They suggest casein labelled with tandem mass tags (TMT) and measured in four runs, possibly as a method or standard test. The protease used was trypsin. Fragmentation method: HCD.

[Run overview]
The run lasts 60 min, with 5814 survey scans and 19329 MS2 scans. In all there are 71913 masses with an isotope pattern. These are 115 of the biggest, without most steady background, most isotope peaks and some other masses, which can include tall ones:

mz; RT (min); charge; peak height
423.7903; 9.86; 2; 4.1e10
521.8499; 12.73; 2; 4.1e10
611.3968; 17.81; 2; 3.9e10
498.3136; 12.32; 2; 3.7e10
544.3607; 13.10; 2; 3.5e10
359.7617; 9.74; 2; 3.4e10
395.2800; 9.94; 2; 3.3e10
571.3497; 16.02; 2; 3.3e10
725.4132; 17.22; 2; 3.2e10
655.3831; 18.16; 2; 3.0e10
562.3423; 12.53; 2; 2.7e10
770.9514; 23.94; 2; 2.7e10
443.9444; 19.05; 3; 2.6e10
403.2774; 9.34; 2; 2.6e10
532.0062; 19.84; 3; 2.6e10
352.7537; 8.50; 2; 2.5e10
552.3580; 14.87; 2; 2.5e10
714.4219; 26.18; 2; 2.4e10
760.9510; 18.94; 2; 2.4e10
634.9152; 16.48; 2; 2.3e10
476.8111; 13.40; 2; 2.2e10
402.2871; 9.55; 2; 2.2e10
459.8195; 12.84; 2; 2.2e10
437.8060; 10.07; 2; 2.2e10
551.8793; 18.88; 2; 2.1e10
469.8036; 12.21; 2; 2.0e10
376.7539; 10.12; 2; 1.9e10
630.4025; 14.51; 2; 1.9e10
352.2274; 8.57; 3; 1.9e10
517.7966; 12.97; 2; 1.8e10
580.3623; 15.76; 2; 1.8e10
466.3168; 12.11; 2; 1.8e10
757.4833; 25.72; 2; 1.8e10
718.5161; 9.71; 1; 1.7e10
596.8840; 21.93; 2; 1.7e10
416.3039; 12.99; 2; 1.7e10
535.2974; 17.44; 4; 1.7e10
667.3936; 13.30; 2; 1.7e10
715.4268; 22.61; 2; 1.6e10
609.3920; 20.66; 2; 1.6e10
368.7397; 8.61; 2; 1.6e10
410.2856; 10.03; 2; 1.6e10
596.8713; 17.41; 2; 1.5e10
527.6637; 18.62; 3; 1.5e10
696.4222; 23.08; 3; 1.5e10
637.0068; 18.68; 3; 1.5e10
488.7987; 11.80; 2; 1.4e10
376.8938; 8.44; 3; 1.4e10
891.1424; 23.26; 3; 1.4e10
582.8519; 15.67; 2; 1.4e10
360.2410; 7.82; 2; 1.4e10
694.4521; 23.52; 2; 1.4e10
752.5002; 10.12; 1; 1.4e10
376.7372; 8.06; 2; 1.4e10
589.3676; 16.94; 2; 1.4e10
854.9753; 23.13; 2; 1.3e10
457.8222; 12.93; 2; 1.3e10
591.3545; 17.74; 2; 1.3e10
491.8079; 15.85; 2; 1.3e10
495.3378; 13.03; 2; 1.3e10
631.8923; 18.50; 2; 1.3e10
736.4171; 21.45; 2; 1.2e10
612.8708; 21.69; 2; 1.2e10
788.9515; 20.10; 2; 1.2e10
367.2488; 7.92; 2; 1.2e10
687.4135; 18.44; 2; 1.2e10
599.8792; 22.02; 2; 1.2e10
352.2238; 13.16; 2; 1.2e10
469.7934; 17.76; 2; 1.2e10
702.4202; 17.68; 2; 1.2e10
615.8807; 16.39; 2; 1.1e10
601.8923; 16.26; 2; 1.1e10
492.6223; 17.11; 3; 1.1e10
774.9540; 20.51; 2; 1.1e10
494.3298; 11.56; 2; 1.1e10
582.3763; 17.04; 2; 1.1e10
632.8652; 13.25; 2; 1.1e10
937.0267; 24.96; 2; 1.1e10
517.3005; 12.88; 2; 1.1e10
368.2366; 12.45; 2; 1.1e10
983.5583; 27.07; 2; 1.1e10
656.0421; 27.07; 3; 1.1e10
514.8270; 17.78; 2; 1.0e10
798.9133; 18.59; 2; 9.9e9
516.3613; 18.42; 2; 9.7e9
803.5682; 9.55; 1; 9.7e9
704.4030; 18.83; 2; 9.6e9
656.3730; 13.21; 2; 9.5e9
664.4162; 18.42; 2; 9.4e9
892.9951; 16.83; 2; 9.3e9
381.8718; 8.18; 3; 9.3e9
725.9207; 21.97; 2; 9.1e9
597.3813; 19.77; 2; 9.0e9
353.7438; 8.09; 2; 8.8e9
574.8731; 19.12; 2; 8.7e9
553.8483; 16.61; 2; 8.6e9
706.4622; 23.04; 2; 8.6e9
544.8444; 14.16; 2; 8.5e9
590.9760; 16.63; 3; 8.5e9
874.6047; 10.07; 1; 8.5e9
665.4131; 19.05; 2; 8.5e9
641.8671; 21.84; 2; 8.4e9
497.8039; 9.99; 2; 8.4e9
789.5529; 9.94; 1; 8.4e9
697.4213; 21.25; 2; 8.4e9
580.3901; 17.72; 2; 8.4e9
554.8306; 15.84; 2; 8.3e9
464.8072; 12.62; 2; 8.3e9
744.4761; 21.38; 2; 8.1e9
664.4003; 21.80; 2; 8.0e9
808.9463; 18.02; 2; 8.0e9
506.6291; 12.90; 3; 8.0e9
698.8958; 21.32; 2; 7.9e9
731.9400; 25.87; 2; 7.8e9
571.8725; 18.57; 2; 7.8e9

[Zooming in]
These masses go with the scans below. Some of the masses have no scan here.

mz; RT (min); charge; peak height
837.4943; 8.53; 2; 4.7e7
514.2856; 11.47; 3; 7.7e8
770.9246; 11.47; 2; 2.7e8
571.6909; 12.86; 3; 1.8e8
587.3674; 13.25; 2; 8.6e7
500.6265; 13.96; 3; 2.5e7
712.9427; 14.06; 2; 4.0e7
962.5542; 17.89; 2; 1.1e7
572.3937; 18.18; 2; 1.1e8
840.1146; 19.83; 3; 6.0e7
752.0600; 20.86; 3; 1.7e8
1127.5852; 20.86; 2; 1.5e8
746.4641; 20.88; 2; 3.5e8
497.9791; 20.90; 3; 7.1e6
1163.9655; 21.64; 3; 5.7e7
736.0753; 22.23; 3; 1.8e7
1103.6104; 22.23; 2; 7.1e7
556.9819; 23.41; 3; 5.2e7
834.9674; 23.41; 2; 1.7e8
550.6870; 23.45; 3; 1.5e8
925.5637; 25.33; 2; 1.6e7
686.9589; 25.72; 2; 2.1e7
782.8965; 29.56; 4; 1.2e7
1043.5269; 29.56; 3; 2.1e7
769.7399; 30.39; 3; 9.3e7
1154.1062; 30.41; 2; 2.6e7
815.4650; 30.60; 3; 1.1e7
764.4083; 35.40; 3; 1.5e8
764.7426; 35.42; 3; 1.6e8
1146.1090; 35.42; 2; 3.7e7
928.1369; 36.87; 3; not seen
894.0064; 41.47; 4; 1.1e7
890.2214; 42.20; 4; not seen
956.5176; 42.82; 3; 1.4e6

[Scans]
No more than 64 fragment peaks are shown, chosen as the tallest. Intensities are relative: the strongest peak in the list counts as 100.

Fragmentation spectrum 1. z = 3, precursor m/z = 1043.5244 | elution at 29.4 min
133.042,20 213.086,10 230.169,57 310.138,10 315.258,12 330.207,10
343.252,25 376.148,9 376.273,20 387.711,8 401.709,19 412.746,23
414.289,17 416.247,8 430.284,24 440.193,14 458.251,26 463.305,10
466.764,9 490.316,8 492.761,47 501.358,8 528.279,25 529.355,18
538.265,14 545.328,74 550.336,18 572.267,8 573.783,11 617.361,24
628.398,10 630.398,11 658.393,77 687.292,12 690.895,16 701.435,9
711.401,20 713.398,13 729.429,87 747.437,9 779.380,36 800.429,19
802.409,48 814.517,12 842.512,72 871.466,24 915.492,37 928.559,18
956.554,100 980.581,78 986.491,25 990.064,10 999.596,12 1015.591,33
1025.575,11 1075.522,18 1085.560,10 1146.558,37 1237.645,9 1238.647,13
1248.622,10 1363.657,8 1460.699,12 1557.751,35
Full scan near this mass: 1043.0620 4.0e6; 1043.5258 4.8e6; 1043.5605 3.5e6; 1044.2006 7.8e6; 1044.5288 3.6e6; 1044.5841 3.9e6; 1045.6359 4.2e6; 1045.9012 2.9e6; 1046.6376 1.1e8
Proposed peptide: [+229.1629]-IAMPC[+57.0215]LC[+57.0215]AIAGALPPDYVDASYSSK[+229.1629] (0.99)
Ions assigned:
m/z 376.27: y1
m/z 463.31: y2
m/z 550.34: y3
m/z 713.40: y4
m/z 800.43: y5
m/z 871.47: y6
m/z 986.49: y7
m/z 1085.56: y8
m/z 1248.62: y9
m/z 1363.66: y10
m/z 1460.70: y11
m/z 1557.75: y12
m/z 779.38: y12++
m/z 343.25: b1
m/z 414.29: b2
m/z 545.33: b3
m/z 802.41: b5
m/z 915.49: b6
m/z 1075.52: b7
m/z 1146.56: b8
m/z 315.26: a1
m/z 310.14: int(PPD)
m/z 376.15: int(PDY)
m/z 572.27: int(PPDYV)
m/z 687.29: int(PPDYVD)
m/z 133.04: imm(C(cam))
m/z 230.17: tag ion

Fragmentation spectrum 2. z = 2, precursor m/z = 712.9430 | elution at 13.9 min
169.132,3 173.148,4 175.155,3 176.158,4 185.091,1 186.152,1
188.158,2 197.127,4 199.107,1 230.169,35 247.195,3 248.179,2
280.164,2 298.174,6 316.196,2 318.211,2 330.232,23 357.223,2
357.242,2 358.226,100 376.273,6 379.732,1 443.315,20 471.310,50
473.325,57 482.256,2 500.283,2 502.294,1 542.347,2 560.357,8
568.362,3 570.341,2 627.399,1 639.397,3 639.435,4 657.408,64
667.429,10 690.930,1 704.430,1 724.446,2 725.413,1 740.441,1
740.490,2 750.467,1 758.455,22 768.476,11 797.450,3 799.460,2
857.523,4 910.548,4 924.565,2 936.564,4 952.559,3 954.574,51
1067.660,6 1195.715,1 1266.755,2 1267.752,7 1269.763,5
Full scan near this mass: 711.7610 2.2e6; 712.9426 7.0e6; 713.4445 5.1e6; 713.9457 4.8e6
Proposed peptide: [+229.1629]-QIPVTPSPK[+229.1629] (0.99)
Ions assigned:
m/z 376.27: y1
m/z 473.33: y2
m/z 560.36: y3
m/z 657.41: y4
m/z 758.46: y5
m/z 379.73: y5++
m/z 857.52: y6
m/z 954.57: y7
m/z 1067.66: y8
m/z 358.23: b1
m/z 471.31: b2
m/z 568.36: b3
m/z 667.43: b4
m/z 768.48: b5
m/z 952.56: b7
m/z 542.35: y3-H2O
m/z 639.40: y4-H2O
m/z 740.44: y5-H2O
m/z 936.56: y7-H2O
m/z 750.47: b5-H2O
m/z 330.23: a1
m/z 443.32: a2
m/z 639.44: a4
m/z 924.57: a7
m/z 704.43: prec-NH3++
m/z 169.13: int(PV-CO)
m/z 185.09: int(PS)
m/z 197.13: int(PV)
m/z 199.11: int(TP)
m/z 280.16: int(PVT-H2O)
m/z 298.17: int(PVT)
m/z 482.26: int(PVTPS)
m/z 230.17: tag ion

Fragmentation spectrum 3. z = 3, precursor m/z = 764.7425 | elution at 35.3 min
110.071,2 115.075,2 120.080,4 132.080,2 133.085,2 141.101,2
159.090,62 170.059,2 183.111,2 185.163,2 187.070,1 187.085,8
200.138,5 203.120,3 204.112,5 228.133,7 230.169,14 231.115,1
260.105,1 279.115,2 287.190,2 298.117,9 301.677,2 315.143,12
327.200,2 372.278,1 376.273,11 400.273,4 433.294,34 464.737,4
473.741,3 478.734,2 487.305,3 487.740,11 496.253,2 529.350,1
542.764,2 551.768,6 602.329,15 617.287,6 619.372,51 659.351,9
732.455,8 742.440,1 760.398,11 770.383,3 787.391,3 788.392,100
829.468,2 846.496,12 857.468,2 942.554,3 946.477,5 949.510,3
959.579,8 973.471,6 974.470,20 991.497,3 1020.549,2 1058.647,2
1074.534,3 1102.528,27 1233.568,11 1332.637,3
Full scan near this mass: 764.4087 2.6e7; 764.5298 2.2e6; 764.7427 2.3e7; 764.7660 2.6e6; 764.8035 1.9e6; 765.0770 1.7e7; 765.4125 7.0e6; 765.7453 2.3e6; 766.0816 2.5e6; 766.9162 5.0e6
Proposed peptide: [+229.1629]-GLSDGEWQMVLNIWGK[+229.1629] selected as M+1 (0.99)
Ions assigned:
m/z 376.27: y1
m/z 433.29: y2
m/z 619.37: y3
m/z 732.46: y4
m/z 846.50: y5
m/z 959.58: y6
m/z 1058.65: y7
m/z 946.48: y14++
m/z 287.19: b1
m/z 400.27: b2
m/z 487.31: b3
m/z 602.33: b4
m/z 659.35: b5
m/z 788.39: b6
m/z 974.47: b7
m/z 1102.53: b8
m/z 1233.57: b9
m/z 1332.64: b10
m/z 301.68: y3-NH3++
m/z 829.47: y5-NH3
m/z 942.55: y6-NH3
m/z 770.38: b6-H2O
m/z 372.28: a2
m/z 760.40: a6
m/z 1074.53: a8
m/z 187.07: int(GE)
m/z 200.14: int(LN-CO)
m/z 203.12: int(MV-CO)
m/z 228.13: int(LN)
m/z 231.12: int(MV)
m/z 260.11: int(QM)
m/z 315.14: int(WQ)
m/z 327.20: int(VLN)
m/z 159.09: imm(W)
m/z 230.17: tag ion

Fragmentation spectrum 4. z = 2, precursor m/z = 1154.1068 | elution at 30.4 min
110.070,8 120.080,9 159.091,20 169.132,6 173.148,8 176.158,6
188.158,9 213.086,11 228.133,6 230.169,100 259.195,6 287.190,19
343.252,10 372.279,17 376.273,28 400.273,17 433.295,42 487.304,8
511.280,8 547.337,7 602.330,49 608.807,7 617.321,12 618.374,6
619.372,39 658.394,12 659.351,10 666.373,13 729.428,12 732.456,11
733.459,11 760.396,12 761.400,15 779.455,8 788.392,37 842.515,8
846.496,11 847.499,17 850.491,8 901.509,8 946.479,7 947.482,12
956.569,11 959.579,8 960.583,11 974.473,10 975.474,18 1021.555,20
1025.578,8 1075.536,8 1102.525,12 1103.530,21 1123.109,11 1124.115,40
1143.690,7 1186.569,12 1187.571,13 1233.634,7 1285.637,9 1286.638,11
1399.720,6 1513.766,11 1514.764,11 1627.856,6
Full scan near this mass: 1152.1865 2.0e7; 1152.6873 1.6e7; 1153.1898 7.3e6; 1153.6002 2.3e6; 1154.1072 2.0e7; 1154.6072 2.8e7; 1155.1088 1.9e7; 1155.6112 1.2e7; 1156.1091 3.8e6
Proposed peptide: [+229.1629]-GLSDGEWQM[+15.9949]VLNIWGK[+229.1629] (0.99)
Ions assigned:
m/z 376.27: y1
m/z 433.30: y2
m/z 619.37: y3
m/z 732.46: y4
m/z 846.50: y5
m/z 959.58: y6
m/z 287.19: b1
m/z 400.27: b2
m/z 487.30: b3
m/z 602.33: b4
m/z 659.35: b5
m/z 788.39: b6
m/z 974.47: b7
m/z 1102.53: b8
m/z 259.20: a1
m/z 372.28: a2
m/z 760.40: a6
m/z 946.48: a7
m/z 159.09: imm(W)
m/z 230.17: tag ion

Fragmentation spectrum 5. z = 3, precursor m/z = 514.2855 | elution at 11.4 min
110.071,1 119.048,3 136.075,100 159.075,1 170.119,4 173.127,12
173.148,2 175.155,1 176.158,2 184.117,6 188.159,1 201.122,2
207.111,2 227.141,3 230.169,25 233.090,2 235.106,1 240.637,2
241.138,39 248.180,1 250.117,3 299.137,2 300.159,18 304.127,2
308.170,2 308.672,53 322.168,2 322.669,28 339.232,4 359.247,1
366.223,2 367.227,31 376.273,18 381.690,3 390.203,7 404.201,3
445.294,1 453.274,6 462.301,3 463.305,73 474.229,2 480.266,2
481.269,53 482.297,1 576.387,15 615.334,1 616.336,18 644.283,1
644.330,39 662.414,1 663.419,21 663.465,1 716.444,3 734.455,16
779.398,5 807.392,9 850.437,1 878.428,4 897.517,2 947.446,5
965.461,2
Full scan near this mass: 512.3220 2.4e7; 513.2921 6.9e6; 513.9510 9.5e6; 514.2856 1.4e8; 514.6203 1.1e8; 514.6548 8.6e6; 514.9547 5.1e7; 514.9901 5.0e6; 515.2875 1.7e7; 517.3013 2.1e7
Proposed peptide: [+229.1629]-HNYYASISK[+229.1629] (0.99)
Ions assigned:
m/z 376.27: y1
m/z 463.31: y2
m/z 576.39: y3
m/z 663.42: y4
m/z 734.46: y5
m/z 897.52: y6
m/z 367.23: b1
m/z 184.12: b1++
m/z 481.27: b2
m/z 241.14: b2++
m/z 644.33: b3
m/z 322.67: b3++
m/z 807.39: b4
m/z 404.20: b4++
m/z 878.43: b5
m/z 965.46: b6
m/z 359.25: y1-NH3
m/z 445.29: y2-H2O
m/z 716.44: y5-H2O
m/z 947.45: b6-H2O
m/z 474.23: b6-H2O++
m/z 339.23: a1
m/z 453.27: a2
m/z 616.34: a3
m/z 779.40: a4
m/z 850.44: a5
m/z 159.08: int(AS)
m/z 173.13: int(SI-CO)
m/z 201.12: int(SI)
m/z 207.11: int(YA-CO)
m/z 235.11: int(YA)
m/z 110.07: imm(H)
m/z 136.08: imm(Y)
m/z 230.17: tag ion

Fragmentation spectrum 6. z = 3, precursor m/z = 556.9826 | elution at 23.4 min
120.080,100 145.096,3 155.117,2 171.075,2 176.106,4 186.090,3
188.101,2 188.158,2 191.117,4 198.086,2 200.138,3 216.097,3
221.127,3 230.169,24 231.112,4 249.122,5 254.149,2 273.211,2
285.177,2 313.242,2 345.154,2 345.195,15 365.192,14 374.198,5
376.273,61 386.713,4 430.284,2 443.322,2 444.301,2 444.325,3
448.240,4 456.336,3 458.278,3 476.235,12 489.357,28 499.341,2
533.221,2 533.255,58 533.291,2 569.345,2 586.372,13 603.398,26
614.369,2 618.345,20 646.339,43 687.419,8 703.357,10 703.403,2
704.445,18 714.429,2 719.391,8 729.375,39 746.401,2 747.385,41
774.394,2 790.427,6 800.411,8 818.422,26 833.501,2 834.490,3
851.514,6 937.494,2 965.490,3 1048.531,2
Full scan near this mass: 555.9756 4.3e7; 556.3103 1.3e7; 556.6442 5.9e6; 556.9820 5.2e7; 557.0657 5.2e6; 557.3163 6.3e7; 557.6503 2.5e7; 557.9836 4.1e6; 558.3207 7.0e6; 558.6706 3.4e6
Proposed peptide: [+229.1629]-DMGLTAFTNLK[+229.1629] (0.99)
Ions assigned:
m/z 376.27: y1
m/z 489.36: y2
m/z 603.40: y3
m/z 704.45: y4
m/z 851.51: y5
m/z 345.20: b1
m/z 476.24: b2
m/z 533.26: b3
m/z 646.34: b4
m/z 747.39: b5
m/z 818.42: b6
m/z 965.49: b7
m/z 586.37: y3-NH3
m/z 687.42: y4-NH3
m/z 833.50: y5-H2O
m/z 834.49: y5-NH3
m/z 729.38: b5-H2O
m/z 800.41: b6-H2O
m/z 1048.53: b8-H2O
m/z 448.24: a2
m/z 618.35: a4
m/z 719.39: a5
m/z 790.43: a6
m/z 937.49: a7
m/z 188.10: int(TN-CO)
m/z 198.09: int(TN-H2O)
m/z 216.10: int(TN)
m/z 221.13: int(FT-CO)
m/z 231.11: int(FT-H2O)
m/z 249.12: int(FT)
m/z 120.08: imm(F)
m/z 230.17: tag ion

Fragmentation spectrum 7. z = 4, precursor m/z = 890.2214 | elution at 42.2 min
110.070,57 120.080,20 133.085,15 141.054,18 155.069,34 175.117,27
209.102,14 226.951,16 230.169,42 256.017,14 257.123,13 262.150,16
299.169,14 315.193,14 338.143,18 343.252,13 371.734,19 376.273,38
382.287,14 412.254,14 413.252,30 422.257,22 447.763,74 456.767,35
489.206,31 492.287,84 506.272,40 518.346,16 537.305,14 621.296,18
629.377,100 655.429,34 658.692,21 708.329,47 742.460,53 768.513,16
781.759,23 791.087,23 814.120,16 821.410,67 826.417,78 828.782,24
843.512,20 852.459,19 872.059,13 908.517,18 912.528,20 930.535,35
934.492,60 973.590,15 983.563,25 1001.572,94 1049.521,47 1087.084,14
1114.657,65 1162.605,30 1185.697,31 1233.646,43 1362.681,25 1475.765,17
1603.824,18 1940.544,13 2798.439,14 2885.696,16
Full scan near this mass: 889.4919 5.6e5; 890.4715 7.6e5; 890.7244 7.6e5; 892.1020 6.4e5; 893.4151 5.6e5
Proposed peptide: [+229.1629]-ITGQLTSAIAQQEDVAVQLEALDILSDMLSR (0.99)
Ions assigned:
m/z 175.12: y1
m/z 262.15: y2
m/z 506.27: y4
m/z 621.30: y5
m/z 708.33: y6
m/z 821.41: y7
m/z 934.49: y8
m/z 1049.52: y9
m/z 1162.61: y10
m/z 1233.65: y11
m/z 1362.68: y12
m/z 1475.77: y13
m/z 1603.82: y14
m/z 343.25: b1
m/z 629.38: b4
m/z 742.46: b5
m/z 843.51: b6
m/z 930.54: b7
m/z 1001.57: b8
m/z 1114.66: b9
m/z 1185.70: b10
m/z 912.53: b7-H2O
m/z 983.56: b8-H2O
m/z 257.12: int(QQ)
m/z 299.17: int(GQL)
m/z 412.25: int(AVQL)
m/z 230.17: tag ion

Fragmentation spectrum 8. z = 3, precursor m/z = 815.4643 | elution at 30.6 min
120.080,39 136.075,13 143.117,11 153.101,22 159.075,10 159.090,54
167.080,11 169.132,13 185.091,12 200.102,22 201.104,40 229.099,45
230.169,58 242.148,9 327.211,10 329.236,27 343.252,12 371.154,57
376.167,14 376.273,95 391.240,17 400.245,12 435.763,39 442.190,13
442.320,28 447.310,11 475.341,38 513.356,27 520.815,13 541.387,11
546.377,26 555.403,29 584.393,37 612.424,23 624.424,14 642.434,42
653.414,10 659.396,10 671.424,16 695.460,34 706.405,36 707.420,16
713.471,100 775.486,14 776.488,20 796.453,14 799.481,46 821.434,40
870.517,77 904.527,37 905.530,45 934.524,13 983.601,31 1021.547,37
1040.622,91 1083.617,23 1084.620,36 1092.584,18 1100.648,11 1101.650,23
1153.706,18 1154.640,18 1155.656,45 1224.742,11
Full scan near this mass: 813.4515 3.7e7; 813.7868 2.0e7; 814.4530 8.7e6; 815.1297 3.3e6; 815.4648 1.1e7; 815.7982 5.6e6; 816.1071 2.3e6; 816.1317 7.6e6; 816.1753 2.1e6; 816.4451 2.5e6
Proposed peptide: [+229.1629]-IGIASQALGIAQASLDC[+57.0215]AVK[+229.1629] (0.99)
Ions assigned:
m/z 376.27: y1
m/z 475.34: y2
m/z 546.38: y3
m/z 706.41: y4
m/z 821.43: y5
m/z 934.52: y6
m/z 1021.55: y7
m/z 1092.58: y8
m/z 343.25: b1
m/z 513.36: b3
m/z 584.39: b4
m/z 671.42: b5
m/z 799.48: b6
m/z 870.52: b7
m/z 983.60: b8
m/z 1040.62: b9
m/z 1153.71: b10
m/z 1224.74: b11
m/z 653.41: b5-H2O
m/z 242.15: int(GIA)
m/z 230.17: tag ion

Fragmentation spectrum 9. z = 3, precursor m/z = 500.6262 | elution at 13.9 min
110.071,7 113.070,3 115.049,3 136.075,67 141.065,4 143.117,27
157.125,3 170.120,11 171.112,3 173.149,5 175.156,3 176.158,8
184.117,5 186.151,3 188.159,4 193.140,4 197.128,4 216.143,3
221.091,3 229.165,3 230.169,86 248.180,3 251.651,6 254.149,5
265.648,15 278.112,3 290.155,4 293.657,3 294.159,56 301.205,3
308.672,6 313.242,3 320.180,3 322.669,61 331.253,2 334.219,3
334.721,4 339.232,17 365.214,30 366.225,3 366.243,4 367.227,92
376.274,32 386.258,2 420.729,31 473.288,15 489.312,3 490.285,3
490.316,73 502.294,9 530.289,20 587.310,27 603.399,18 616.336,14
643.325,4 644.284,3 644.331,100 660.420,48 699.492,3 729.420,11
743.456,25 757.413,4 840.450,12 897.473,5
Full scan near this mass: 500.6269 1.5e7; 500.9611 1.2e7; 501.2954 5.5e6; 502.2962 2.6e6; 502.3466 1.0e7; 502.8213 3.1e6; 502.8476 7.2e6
Proposed peptide: [+229.1629]-HYGGLT[-18.0106]GLNK[+229.1629] (0.90)
Ions assigned:
m/z 376.27: y1
m/z 490.32: y2
m/z 603.40: y3
m/z 660.42: y4
m/z 743.46: y5
m/z 367.23: b1
m/z 184.12: b1++
m/z 530.29: b2
m/z 265.65: b2++
m/z 587.31: b3
m/z 294.16: b3++
m/z 644.33: b4
m/z 322.67: b4++
m/z 757.41: b5
m/z 840.45: b6
m/z 420.73: b6++
m/z 897.47: b7
m/z 473.29: y2-NH3
m/z 339.23: a1
m/z 502.29: a2
m/z 616.34: a4
m/z 729.42: a5
m/z 113.07: int(T[-18.0106]G-CO)
m/z 115.05: int(GG)
m/z 141.07: int(T[-18.0106]G)
m/z 143.12: int(GL-CO)
m/z 171.11: int(GL)
m/z 197.13: int(LT[-18.0106])
m/z 221.09: int(YG)
m/z 254.15: int(GLT[-18.0106])
m/z 278.11: int(YGG)
m/z 110.07: imm(H)
m/z 136.08: imm(Y)
m/z 230.17: tag ion

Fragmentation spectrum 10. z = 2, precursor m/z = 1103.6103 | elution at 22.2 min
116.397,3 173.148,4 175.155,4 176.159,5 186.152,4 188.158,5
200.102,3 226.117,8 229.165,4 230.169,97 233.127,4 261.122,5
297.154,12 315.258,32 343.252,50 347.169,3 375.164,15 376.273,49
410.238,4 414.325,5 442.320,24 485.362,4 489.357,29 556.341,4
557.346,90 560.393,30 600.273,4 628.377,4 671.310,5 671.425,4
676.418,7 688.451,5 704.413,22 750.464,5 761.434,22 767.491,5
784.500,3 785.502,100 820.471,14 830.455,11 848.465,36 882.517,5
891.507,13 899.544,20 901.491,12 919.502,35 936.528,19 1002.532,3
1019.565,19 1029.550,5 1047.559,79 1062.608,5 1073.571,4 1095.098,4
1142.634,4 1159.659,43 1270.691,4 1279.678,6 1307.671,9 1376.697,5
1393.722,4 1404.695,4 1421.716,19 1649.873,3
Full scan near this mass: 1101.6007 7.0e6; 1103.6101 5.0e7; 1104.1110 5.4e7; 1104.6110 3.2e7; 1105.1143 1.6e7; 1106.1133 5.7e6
Proposed peptide: [+229.1629]-IVDFGSAQPYNPQALK[+229.1629] (0.99)
Ions assigned:
m/z 376.27: y1
m/z 489.36: y2
m/z 560.39: y3
m/z 688.45: y4
m/z 785.50: y5
m/z 899.54: y6
m/z 1062.61: y7
m/z 1159.66: y8
m/z 1649.87: y13
m/z 343.25: b1
m/z 442.32: b2
m/z 557.35: b3
m/z 704.41: b4
m/z 761.43: b5
m/z 848.47: b6
m/z 919.50: b7
m/z 1047.56: b8
m/z 1307.67: b10
m/z 1421.72: b11
m/z 671.43: y4-NH3
m/z 882.52: y6-NH3
m/z 1142.63: y8-NH3
m/z 1270.69: y9-NH3
m/z 830.46: b6-H2O
m/z 901.49: b7-H2O
m/z 1029.55: b8-H2O
m/z 1404.70: b11-NH3
m/z 315.26: a1
m/z 414.33: a2
m/z 676.42: a4
m/z 820.47: a6
m/z 891.51: a7
m/z 1019.57: a8
m/z 1279.68: a10
m/z 1393.72: a11
m/z 1095.10: prec-NH3++
m/z 200.10: int(AQ)
m/z 226.12: int(QP)
m/z 233.13: int(PY-CO)
m/z 261.12: int(PY)
m/z 297.15: int(AQP)
m/z 375.16: int(PYN)
m/z 410.24: int(PQAL)
m/z 600.27: int(PYNPQ)
m/z 671.31: int(PYNPQA)
m/z 230.17: tag ion

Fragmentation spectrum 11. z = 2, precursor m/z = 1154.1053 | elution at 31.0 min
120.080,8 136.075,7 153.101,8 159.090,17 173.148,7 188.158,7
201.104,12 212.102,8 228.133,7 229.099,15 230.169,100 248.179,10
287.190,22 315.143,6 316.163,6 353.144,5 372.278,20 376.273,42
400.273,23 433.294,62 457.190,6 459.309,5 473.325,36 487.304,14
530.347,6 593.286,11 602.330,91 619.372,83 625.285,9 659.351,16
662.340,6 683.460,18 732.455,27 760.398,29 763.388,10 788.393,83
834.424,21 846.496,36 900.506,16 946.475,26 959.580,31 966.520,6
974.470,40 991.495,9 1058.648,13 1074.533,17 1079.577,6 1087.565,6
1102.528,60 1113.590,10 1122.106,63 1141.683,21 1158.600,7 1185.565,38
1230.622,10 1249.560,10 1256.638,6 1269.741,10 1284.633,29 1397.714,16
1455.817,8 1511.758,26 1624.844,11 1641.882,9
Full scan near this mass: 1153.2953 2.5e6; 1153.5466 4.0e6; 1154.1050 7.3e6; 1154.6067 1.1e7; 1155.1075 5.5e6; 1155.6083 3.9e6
Same precursor as scan 4. Shared peaks include scan 4's b7, b8, y1, y2, y3, y4, y5 and y6.
Proposed peptide: [+229.1629]-GLSDGEWQM[+15.9949]VLNIWGK[+229.1629] (0.99)
Ions assigned:
m/z 376.27: y1
m/z 433.29: y2
m/z 619.37: y3
m/z 732.46: y4
m/z 846.50: y5
m/z 959.58: y6
m/z 1058.65: y7
m/z 287.19: b1
m/z 400.27: b2
m/z 487.30: b3
m/z 602.33: b4
m/z 659.35: b5
m/z 788.39: b6
m/z 974.47: b7
m/z 1102.53: b8
m/z 1249.56: b9
m/z 1141.68: y8-CH4SO
m/z 1269.74: y9-CH4SO
m/z 1455.82: y10-CH4SO
m/z 1641.88: y12-CH4SO
m/z 1185.57: b9-CH4SO
m/z 1284.63: b10-CH4SO
m/z 1397.71: b11-CH4SO
m/z 1511.76: b12-CH4SO
m/z 1624.84: b13-CH4SO
m/z 372.28: a2
m/z 459.31: a3
m/z 760.40: a6
m/z 946.48: a7
m/z 1074.53: a8
m/z 1122.11: prec-CH4SO++
m/z 228.13: int(LN)
m/z 315.14: int(WQ)
m/z 159.09: imm(W)
m/z 230.17: tag ion

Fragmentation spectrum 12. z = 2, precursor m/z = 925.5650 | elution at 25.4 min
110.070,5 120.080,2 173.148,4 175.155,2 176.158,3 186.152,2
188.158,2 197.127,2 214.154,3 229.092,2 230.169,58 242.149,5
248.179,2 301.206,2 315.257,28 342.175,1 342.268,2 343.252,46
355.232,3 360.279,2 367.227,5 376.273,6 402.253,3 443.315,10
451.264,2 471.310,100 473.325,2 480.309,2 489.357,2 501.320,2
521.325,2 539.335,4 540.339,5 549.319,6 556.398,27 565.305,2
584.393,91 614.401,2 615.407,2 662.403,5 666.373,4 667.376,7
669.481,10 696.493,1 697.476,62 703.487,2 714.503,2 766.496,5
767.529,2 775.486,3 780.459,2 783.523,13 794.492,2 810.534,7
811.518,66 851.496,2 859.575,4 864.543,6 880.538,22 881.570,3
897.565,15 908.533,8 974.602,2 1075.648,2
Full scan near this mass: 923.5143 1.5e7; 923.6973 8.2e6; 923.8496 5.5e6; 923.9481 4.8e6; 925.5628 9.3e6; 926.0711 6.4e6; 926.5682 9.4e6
Proposed peptide: [+229.1629]-ATFIITN[+0.9840]GVTLLK[+229.1629] (0.85)
Ions assigned:
m/z 376.27: y1
m/z 489.36: y2
m/z 703.49: y4
m/z 859.58: y6
m/z 974.60: y7
m/z 1075.65: y8
m/z 301.21: b1
m/z 402.25: b2
m/z 549.32: b3
m/z 662.40: b4
m/z 775.49: b5
m/z 521.33: a3
m/z 120.08: imm(F)
m/z 230.17: tag ion

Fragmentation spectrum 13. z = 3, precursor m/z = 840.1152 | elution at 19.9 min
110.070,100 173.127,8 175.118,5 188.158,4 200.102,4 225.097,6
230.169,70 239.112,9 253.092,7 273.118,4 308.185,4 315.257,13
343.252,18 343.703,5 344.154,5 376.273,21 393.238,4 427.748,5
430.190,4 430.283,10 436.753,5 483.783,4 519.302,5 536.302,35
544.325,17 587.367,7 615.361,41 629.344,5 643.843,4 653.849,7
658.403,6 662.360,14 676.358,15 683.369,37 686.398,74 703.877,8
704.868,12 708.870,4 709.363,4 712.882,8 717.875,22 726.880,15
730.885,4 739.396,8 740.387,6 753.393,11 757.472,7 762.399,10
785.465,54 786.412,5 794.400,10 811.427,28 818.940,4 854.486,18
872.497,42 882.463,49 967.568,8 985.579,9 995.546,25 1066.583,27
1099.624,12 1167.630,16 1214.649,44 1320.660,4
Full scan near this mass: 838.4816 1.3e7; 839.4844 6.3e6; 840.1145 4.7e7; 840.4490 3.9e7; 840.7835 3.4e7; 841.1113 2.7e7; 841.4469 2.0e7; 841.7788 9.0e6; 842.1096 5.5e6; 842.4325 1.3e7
Proposed peptide: [+229.1629]-ISNAAVSINDHTALAQFC[+57.0215]K[+229.1629] (0.99)
Ions assigned:
m/z 376.27: y1
m/z 536.30: y2
m/z 683.37: y3
m/z 811.43: y4
m/z 882.46: y5
m/z 995.55: y6
m/z 1066.58: y7
m/z 1167.63: y8
m/z 343.25: b1
m/z 430.28: b2
m/z 544.33: b3
m/z 615.36: b4
m/z 686.40: b5
m/z 785.47: b6
m/z 872.50: b7
m/z 985.58: b8
m/z 1099.62: b9
m/z 1214.65: b10
m/z 676.36: b11++
m/z 726.88: b12++
m/z 762.40: b13++
m/z 818.94: b14++
m/z 794.40: y4-NH3
m/z 643.84: y9-H2O++
m/z 854.49: b7-H2O
m/z 967.57: b8-H2O
m/z 717.88: b12-H2O++
m/z 753.39: b13-H2O++
m/z 315.26: a1
m/z 587.37: a4
m/z 658.40: a5
m/z 757.47: a6
m/z 200.10: int(AQ)
m/z 225.10: int(DH-CO)
m/z 239.11: int(HT)
m/z 253.09: int(DH)
m/z 273.12: int(SNA)
m/z 344.15: int(SNAA)
m/z 430.19: int(SIND)
m/z 110.07: imm(H)
m/z 230.17: tag ion

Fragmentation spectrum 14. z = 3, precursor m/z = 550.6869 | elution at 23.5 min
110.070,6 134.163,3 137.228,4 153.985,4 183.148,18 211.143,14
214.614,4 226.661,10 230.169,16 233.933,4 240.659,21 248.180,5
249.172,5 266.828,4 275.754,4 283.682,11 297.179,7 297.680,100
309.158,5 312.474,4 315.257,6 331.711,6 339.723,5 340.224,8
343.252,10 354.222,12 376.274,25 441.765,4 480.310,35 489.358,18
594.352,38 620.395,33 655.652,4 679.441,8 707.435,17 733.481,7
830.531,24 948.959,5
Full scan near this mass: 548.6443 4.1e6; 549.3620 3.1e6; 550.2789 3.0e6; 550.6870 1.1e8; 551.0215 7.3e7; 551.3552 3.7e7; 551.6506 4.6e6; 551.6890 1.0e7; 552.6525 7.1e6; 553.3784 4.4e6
Proposed peptide: [+229.1629]-IHNLIPIMLK[+229.1629] (0.99)
Ions assigned:
m/z 376.27: y1
m/z 489.36: y2
m/z 620.40: y3
m/z 733.48: y4
m/z 830.53: y5
m/z 343.25: b1
m/z 480.31: b2
m/z 240.66: b2++
m/z 594.35: b3
m/z 297.68: b3++
m/z 707.44: b4
m/z 354.22: b4++
m/z 315.26: a1
m/z 679.44: a4
m/z 183.15: int(IP-CO)
m/z 211.14: int(IP)
m/z 110.07: imm(H)
m/z 230.17: tag ion

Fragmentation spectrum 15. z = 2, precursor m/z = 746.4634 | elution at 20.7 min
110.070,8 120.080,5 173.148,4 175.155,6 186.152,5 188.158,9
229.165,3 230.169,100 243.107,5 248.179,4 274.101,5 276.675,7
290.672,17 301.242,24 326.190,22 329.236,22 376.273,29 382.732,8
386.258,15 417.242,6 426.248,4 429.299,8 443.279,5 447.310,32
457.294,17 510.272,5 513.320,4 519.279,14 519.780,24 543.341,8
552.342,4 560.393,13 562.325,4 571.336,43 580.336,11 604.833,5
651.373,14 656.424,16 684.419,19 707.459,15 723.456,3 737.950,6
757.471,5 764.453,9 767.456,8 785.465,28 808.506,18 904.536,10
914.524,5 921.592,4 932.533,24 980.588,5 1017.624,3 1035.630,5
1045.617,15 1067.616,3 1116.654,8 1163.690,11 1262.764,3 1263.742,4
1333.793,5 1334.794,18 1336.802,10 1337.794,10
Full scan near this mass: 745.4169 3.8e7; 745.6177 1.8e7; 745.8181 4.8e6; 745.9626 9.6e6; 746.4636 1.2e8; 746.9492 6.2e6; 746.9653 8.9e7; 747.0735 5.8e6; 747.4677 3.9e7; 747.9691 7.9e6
Proposed peptide: [+229.1629]-VGANITFIAK[+229.1629] (0.99)
Ions assigned:
m/z 376.27: y1
m/z 447.31: y2
m/z 560.39: y3
m/z 707.46: y4
m/z 808.51: y5
m/z 921.59: y6
m/z 1035.63: y7
m/z 1163.69: y9
m/z 329.24: b1
m/z 386.26: b2
m/z 457.29: b3
m/z 571.34: b4
m/z 684.42: b5
m/z 785.47: b6
m/z 932.53: b7
m/z 1045.62: b8
m/z 1116.65: b9
m/z 1017.62: y7-H2O
m/z 767.46: b6-H2O
m/z 914.52: b7-H2O
m/z 301.24: a1
m/z 429.30: a3
m/z 543.34: a4
m/z 656.42: a5
m/z 757.47: a6
m/z 904.54: a7
m/z 737.95: prec-NH3++
m/z 243.11: int(GAN)
m/z 120.08: imm(F)
m/z 230.17: tag ion

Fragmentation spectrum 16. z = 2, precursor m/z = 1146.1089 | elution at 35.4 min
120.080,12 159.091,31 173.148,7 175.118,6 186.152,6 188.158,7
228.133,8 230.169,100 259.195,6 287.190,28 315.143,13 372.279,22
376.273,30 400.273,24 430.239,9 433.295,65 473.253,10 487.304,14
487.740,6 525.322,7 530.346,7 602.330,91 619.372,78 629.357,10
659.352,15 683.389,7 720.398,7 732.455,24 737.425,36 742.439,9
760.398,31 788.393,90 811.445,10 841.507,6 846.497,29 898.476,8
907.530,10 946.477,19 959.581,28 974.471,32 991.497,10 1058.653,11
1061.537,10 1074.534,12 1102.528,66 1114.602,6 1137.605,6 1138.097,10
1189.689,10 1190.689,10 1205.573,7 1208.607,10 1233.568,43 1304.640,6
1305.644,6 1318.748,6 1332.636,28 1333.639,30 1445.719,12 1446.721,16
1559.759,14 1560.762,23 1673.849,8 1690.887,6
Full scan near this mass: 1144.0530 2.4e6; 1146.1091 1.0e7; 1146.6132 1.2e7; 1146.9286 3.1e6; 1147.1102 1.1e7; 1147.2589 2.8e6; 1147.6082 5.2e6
Relative to scan 11, this peptide measures about 15.99 Da lighter. Shared peaks include scan 11's b8, y1, y2, y3, y4, y5, y6 and y7. Moved by the same mass: scan 11's b9 to 1233.57.
Proposed peptide: [+229.1629]-GLSDGEWQMVLNIWGK[+229.1629] (0.99)
Ions assigned:
m/z 376.27: y1
m/z 433.30: y2
m/z 619.37: y3
m/z 732.46: y4
m/z 846.50: y5
m/z 959.58: y6
m/z 1058.65: y7
m/z 1189.69: y8
m/z 946.48: y14++
m/z 287.19: b1
m/z 400.27: b2
m/z 487.30: b3
m/z 602.33: b4
m/z 659.35: b5
m/z 788.39: b6
m/z 974.47: b7
m/z 1102.53: b8
m/z 1233.57: b9
m/z 1332.64: b10
m/z 1445.72: b11
m/z 1559.76: b12
m/z 259.20: a1
m/z 372.28: a2
m/z 760.40: a6
m/z 1074.53: a8
m/z 1205.57: a9
m/z 1304.64: a10
m/z 1137.61: prec-NH3++
m/z 228.13: int(LN)
m/z 315.14: int(WQ)
m/z 159.09: imm(W)
m/z 230.17: tag ion
m/z 1138.10: prec-NH3++ M+1
m/z 1190.69: y8 M+1
m/z 1305.64: a10 M+1
m/z 1333.64: b10 M+1
m/z 1446.72: b11 M+1
m/z 1560.76: b12 M+1

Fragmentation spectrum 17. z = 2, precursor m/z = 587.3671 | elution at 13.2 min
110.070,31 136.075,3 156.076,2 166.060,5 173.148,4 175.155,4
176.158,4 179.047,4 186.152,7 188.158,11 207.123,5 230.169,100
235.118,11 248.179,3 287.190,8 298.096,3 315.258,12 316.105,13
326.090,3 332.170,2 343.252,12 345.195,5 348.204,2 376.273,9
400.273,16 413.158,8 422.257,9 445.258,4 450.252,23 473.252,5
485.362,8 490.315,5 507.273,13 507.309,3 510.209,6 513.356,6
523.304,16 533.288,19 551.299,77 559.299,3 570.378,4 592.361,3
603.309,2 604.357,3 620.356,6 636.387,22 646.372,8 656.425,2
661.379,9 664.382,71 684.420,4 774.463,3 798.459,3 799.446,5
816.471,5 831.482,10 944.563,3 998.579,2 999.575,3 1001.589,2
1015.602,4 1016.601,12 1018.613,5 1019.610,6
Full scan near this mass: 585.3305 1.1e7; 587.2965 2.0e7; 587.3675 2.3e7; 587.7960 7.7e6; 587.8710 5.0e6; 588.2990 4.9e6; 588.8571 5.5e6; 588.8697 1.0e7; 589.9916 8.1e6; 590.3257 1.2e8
Proposed peptide: [+229.1629]-LGLGNNK[+229.1629] (0.99)
Ions assigned:
m/z 376.27: y1
m/z 490.32: y2
m/z 604.36: y3
m/z 661.38: y4
m/z 774.46: y5
m/z 831.48: y6
m/z 343.25: b1
m/z 400.27: b2
m/z 513.36: b3
m/z 570.38: b4
m/z 684.42: b5
m/z 798.46: b6
m/z 315.26: a1
m/z 485.36: a3
m/z 656.43: a5
m/z 230.17: tag ion

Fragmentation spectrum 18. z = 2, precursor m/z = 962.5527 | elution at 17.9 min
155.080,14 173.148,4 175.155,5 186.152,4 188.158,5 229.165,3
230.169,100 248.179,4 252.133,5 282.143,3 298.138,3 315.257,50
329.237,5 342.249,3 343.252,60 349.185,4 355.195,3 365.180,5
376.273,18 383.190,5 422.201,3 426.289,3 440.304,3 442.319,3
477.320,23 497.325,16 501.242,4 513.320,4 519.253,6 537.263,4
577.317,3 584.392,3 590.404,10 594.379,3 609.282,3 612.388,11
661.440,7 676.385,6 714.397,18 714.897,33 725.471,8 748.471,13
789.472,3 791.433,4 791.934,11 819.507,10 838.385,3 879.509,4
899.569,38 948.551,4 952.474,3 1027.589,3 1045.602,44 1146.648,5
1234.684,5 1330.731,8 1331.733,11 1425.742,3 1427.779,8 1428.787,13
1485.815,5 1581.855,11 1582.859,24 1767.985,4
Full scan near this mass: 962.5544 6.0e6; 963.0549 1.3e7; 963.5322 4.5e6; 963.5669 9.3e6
Proposed peptide: [+229.1629]-LPGPPSTPEASAITK[+229.1629] (0.99)
Ions assigned:
m/z 376.27: y1
m/z 477.32: y2
m/z 590.40: y3
m/z 661.44: y4
m/z 748.47: y5
m/z 819.51: y6
m/z 948.55: y7
m/z 1045.60: y8
m/z 1146.65: y9
m/z 1330.73: y11
m/z 1427.78: y12
m/z 714.40: y12++
m/z 1581.86: y14
m/z 791.43: y14++
m/z 343.25: b1
m/z 440.30: b2
m/z 497.33: b3
m/z 594.38: b4
m/z 879.51: b7
m/z 1027.59: y8-H2O
m/z 315.26: a1
m/z 155.08: int(PG)
m/z 252.13: int(PGP)
m/z 282.14: int(PPS)
m/z 298.14: int(PEA)
m/z 349.19: int(PGPP)
m/z 383.19: int(PPST)
m/z 537.26: int(PGPPST)
m/z 609.28: int(PPSTPE)
m/z 230.17: tag ion
m/z 1331.73: y11 M+1
m/z 1428.79: y12 M+1

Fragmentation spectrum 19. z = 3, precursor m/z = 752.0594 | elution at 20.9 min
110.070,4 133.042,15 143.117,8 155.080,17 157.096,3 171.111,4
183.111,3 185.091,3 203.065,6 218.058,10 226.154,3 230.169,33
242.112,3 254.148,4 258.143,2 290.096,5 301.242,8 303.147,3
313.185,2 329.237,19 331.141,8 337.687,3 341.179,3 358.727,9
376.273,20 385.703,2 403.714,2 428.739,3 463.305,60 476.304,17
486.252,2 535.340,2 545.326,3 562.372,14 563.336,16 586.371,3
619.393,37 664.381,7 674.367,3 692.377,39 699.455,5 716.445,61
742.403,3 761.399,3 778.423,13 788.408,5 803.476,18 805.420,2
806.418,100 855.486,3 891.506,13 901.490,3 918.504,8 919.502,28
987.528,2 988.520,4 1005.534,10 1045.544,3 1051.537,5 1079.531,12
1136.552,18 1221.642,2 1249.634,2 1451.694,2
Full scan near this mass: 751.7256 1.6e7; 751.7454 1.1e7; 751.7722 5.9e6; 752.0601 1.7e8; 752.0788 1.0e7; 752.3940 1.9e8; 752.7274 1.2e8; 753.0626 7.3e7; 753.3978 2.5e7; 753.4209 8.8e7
Proposed peptide: [+229.1629]-VFSENIC[+57.0215]GLSDSPGVSK[+229.1629] (0.99)
Ions assigned:
m/z 376.27: y1
m/z 463.31: y2
m/z 562.37: y3
m/z 619.39: y4
m/z 716.45: y5
m/z 358.73: y5++
m/z 803.48: y6
m/z 918.50: y7
m/z 1005.53: y8
m/z 329.24: b1
m/z 476.30: b2
m/z 563.34: b3
m/z 692.38: b4
m/z 806.42: b5
m/z 919.50: b6
m/z 1079.53: b7
m/z 1136.55: b8
m/z 1249.63: b9
m/z 1451.69: b11
m/z 987.53: y8-H2O
m/z 545.33: b3-H2O
m/z 674.37: b4-H2O
m/z 788.41: b5-H2O
m/z 901.49: b6-H2O
m/z 301.24: a1
m/z 535.34: a3
m/z 664.38: a4
m/z 778.42: a5
m/z 891.51: a6
m/z 1051.54: a7
m/z 1221.64: a9
m/z 143.12: int(GL-CO)
m/z 155.08: int(PG)
m/z 157.10: int(GV)
m/z 171.11: int(GL)
m/z 185.09: int(SP)
m/z 203.07: int(SD)
m/z 218.06: int(C[+57.0215]G)
m/z 242.11: int(SPG)
m/z 254.15: int(PGV)
m/z 258.14: int(GLS)
m/z 290.10: int(SDS)
m/z 331.14: int(IC[+57.0215]G)
m/z 341.18: int(SPGV)
m/z 133.04: imm(C(cam))
m/z 230.17: tag ion

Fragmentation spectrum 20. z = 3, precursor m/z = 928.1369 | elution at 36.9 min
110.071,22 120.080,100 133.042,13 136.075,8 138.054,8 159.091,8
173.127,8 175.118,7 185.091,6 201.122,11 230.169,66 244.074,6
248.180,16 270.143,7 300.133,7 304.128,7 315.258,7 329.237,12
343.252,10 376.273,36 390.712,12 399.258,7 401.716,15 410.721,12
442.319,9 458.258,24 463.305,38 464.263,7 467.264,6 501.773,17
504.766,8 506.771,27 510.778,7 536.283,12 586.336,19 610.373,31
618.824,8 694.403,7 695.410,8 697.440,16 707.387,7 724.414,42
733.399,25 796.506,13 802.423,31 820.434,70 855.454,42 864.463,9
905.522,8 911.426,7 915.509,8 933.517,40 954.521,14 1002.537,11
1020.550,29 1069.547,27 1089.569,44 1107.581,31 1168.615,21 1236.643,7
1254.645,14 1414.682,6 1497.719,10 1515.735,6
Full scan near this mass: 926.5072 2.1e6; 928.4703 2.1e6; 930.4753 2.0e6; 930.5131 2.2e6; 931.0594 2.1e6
Proposed peptide: [+229.1629]-INEFSISSFC[+57.0215]TVVDVMNFSK[+229.1629] (0.99)
Ions assigned:
m/z 376.27: y1
m/z 463.31: y2
m/z 610.37: y3
m/z 724.41: y4
m/z 855.45: y5
m/z 954.52: y6
m/z 1069.55: y7
m/z 1168.62: y8
m/z 343.25: b1
m/z 586.34: b3
m/z 733.40: b4
m/z 820.43: b5
m/z 933.52: b6
m/z 1020.55: b7
m/z 1107.58: b8
m/z 1254.65: b9
m/z 1414.68: b10
m/z 1515.74: b11
m/z 707.39: y4-NH3
m/z 802.42: b5-H2O
m/z 915.51: b6-H2O
m/z 1002.54: b7-H2O
m/z 1089.57: b8-H2O
m/z 1236.64: b9-H2O
m/z 1497.72: b11-H2O
m/z 315.26: a1
m/z 905.52: a6
m/z 173.13: int(SI-CO)
m/z 201.12: int(SI)
m/z 120.08: imm(F)
m/z 133.04: imm(C(cam))
m/z 230.17: tag ion

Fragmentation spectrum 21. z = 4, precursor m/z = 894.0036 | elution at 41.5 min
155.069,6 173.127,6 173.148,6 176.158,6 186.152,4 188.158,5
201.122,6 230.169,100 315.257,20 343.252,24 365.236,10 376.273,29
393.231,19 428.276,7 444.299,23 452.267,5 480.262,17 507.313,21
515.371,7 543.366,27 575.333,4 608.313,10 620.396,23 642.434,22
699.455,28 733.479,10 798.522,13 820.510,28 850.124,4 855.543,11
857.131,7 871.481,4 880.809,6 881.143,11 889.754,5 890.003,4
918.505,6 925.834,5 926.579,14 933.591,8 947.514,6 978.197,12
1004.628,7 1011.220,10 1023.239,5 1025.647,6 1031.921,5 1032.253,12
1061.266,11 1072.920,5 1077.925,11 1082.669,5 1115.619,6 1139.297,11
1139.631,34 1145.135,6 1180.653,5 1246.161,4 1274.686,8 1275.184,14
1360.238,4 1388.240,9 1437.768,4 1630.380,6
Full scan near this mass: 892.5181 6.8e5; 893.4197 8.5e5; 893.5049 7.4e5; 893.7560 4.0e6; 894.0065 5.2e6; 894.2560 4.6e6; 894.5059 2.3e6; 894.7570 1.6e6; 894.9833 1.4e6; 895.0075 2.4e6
Proposed peptide: [+229.1629]-ITVVGVGQVGM[+15.9949]AC[+57.0215]AISILGK[+229.1629]SLADELALVDV (0.90)
Ions assigned:
m/z 1246.16: y22++
m/z 1388.24: y25++
m/z 1437.77: y26++
m/z 343.25: b1
m/z 444.30: b2
m/z 543.37: b3
m/z 642.43: b4
m/z 699.46: b5
m/z 798.52: b6
m/z 855.54: b7
m/z 1082.67: b9
m/z 315.26: a1
m/z 515.37: a3
m/z 230.17: tag ion

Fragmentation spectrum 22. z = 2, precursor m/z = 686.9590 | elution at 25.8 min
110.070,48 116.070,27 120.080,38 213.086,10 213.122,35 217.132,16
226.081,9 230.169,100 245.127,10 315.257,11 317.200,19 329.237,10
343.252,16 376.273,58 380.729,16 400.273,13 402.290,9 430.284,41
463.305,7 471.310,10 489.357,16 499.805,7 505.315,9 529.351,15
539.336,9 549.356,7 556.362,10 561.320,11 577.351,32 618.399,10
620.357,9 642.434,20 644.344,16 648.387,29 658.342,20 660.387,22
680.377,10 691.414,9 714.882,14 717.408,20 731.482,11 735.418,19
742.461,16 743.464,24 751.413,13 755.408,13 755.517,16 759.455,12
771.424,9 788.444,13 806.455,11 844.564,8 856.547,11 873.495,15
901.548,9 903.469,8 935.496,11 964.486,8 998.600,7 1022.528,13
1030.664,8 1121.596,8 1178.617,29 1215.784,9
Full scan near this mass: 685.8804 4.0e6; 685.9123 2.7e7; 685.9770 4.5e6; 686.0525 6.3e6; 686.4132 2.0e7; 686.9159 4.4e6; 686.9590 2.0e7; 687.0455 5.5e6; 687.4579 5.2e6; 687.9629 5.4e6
Proposed peptide: [+229.1629]-LSVLLLEK[+229.1629] (0.99)
Ions assigned:
m/z 376.27: y1
m/z 505.32: y2
m/z 618.40: y3
m/z 731.48: y4
m/z 844.56: y5
m/z 1030.66: y7
m/z 343.25: b1
m/z 430.28: b2
m/z 529.35: b3
m/z 642.43: b4
m/z 755.52: b5
m/z 315.26: a1
m/z 402.29: a2
m/z 230.17: tag ion
Probably co-isolated: [+229.1629]-VAFTGSTEVGHLIQVAAGSSNLK[+229.1629] (4+), giving b2 400.27, y2 489.36, b4 648.39, b8 1022.53, b9 1121.60, b10 1178.62

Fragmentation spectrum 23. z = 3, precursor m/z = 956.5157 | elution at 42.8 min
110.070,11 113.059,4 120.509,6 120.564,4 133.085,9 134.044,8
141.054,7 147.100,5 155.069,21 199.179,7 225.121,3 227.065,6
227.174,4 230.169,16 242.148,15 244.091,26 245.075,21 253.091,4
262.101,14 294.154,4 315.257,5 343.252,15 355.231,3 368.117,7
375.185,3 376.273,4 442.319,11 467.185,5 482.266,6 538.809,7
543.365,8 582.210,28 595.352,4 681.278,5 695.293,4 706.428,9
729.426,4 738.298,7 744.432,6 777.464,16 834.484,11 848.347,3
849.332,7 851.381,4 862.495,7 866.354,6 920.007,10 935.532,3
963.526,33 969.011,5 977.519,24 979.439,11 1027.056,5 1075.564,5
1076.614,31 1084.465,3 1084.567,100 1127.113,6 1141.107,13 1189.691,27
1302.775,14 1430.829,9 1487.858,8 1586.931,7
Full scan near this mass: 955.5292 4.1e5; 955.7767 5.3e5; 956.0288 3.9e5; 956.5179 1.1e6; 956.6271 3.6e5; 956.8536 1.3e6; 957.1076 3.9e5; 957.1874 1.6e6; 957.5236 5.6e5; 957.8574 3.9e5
Proposed peptide: [+229.1629]-IVTYAGELLLQGVHDDVDIVLLQD (0.99)
Ions assigned:
m/z 134.04: y1
m/z 262.10: y2
m/z 375.19: y3
m/z 343.25: b1
m/z 442.32: b2
m/z 543.37: b3
m/z 706.43: b4
m/z 777.46: b5
m/z 834.48: b6
m/z 963.53: b7
m/z 1076.61: b8
m/z 1189.69: b9
m/z 1302.78: b10
m/z 1430.83: b11
m/z 1487.86: b12
m/z 1586.93: b13
m/z 862.50: b14++
m/z 920.01: b15++
m/z 977.52: b16++
m/z 1027.06: b17++
m/z 1084.57: b18++
m/z 1141.11: b19++
m/z 244.09: y2-H2O
m/z 245.08: y2-NH3
m/z 969.01: b16-NH3++
m/z 1075.56: b18-H2O++
m/z 315.26: a1
m/z 935.53: a7
m/z 199.18: int(LL-CO)
m/z 227.17: int(LL)
m/z 242.15: int(LQ)
m/z 253.09: int(HD)
m/z 294.15: int(GVH)
m/z 355.23: int(LLQ)
m/z 368.12: int(HDD)
m/z 467.19: int(VHDD)
m/z 110.07: imm(H)
m/z 230.17: tag ion

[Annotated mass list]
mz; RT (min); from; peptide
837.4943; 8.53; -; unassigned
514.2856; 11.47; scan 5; [+229.1629]-HNYYASISK[+229.1629]
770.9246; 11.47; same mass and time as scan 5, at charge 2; [+229.1629]-HNYYASISK[+229.1629]
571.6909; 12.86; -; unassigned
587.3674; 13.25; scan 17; [+229.1629]-LGLGNNK[+229.1629]
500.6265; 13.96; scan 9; [+229.1629]-HYGGLT[-18.0106]GLNK[+229.1629]
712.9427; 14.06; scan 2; [+229.1629]-QIPVTPSPK[+229.1629]
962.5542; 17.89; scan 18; [+229.1629]-LPGPPSTPEASAITK[+229.1629]
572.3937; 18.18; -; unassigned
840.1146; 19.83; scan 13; [+229.1629]-ISNAAVSINDHTALAQFC[+57.0215]K[+229.1629]
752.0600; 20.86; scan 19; [+229.1629]-VFSENIC[+57.0215]GLSDSPGVSK[+229.1629]
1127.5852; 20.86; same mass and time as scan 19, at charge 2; [+229.1629]-VFSENIC[+57.0215]GLSDSPGVSK[+229.1629]
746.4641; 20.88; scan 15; [+229.1629]-VGANITFIAK[+229.1629]
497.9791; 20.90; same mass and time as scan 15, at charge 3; [+229.1629]-VGANITFIAK[+229.1629]
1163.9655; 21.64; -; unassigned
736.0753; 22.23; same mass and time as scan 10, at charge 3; [+229.1629]-IVDFGSAQPYNPQALK[+229.1629]
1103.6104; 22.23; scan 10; [+229.1629]-IVDFGSAQPYNPQALK[+229.1629]
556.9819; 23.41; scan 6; [+229.1629]-DMGLTAFTNLK[+229.1629]
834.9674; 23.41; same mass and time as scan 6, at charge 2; [+229.1629]-DMGLTAFTNLK[+229.1629]
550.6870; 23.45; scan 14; [+229.1629]-IHNLIPIMLK[+229.1629]
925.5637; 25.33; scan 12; [+229.1629]-ATFIITN[+0.9840]GVTLLK[+229.1629]
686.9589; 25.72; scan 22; [+229.1629]-LSVLLLEK[+229.1629]
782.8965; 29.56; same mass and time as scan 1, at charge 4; [+229.1629]-IAMPC[+57.0215]LC[+57.0215]AIAGALPPDYVDASYSSK[+229.1629]
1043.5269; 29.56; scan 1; [+229.1629]-IAMPC[+57.0215]LC[+57.0215]AIAGALPPDYVDASYSSK[+229.1629]
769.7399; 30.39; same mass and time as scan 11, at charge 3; [+229.1629]-GLSDGEWQM[+15.9949]VLNIWGK[+229.1629]
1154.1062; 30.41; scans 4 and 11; [+229.1629]-GLSDGEWQM[+15.9949]VLNIWGK[+229.1629]
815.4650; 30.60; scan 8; [+229.1629]-IGIASQALGIAQASLDC[+57.0215]AVK[+229.1629]
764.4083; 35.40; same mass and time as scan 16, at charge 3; [+229.1629]-GLSDGEWQMVLNIWGK[+229.1629]
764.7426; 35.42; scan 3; [+229.1629]-GLSDGEWQMVLNIWGK[+229.1629] selected as M+1
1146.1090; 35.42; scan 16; [+229.1629]-GLSDGEWQMVLNIWGK[+229.1629]
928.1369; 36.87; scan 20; [+229.1629]-INEFSISSFC[+57.0215]TVVDVMNFSK[+229.1629]
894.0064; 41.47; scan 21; [+229.1629]-ITVVGVGQVGM[+15.9949]AC[+57.0215]AISILGK[+229.1629]SLADELALVDV
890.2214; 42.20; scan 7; [+229.1629]-ITGQLTSAIAQQEDVAVQLEALDILSDMLSR
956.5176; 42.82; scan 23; [+229.1629]-IVTYAGELLLQGVHDDVDIVLLQD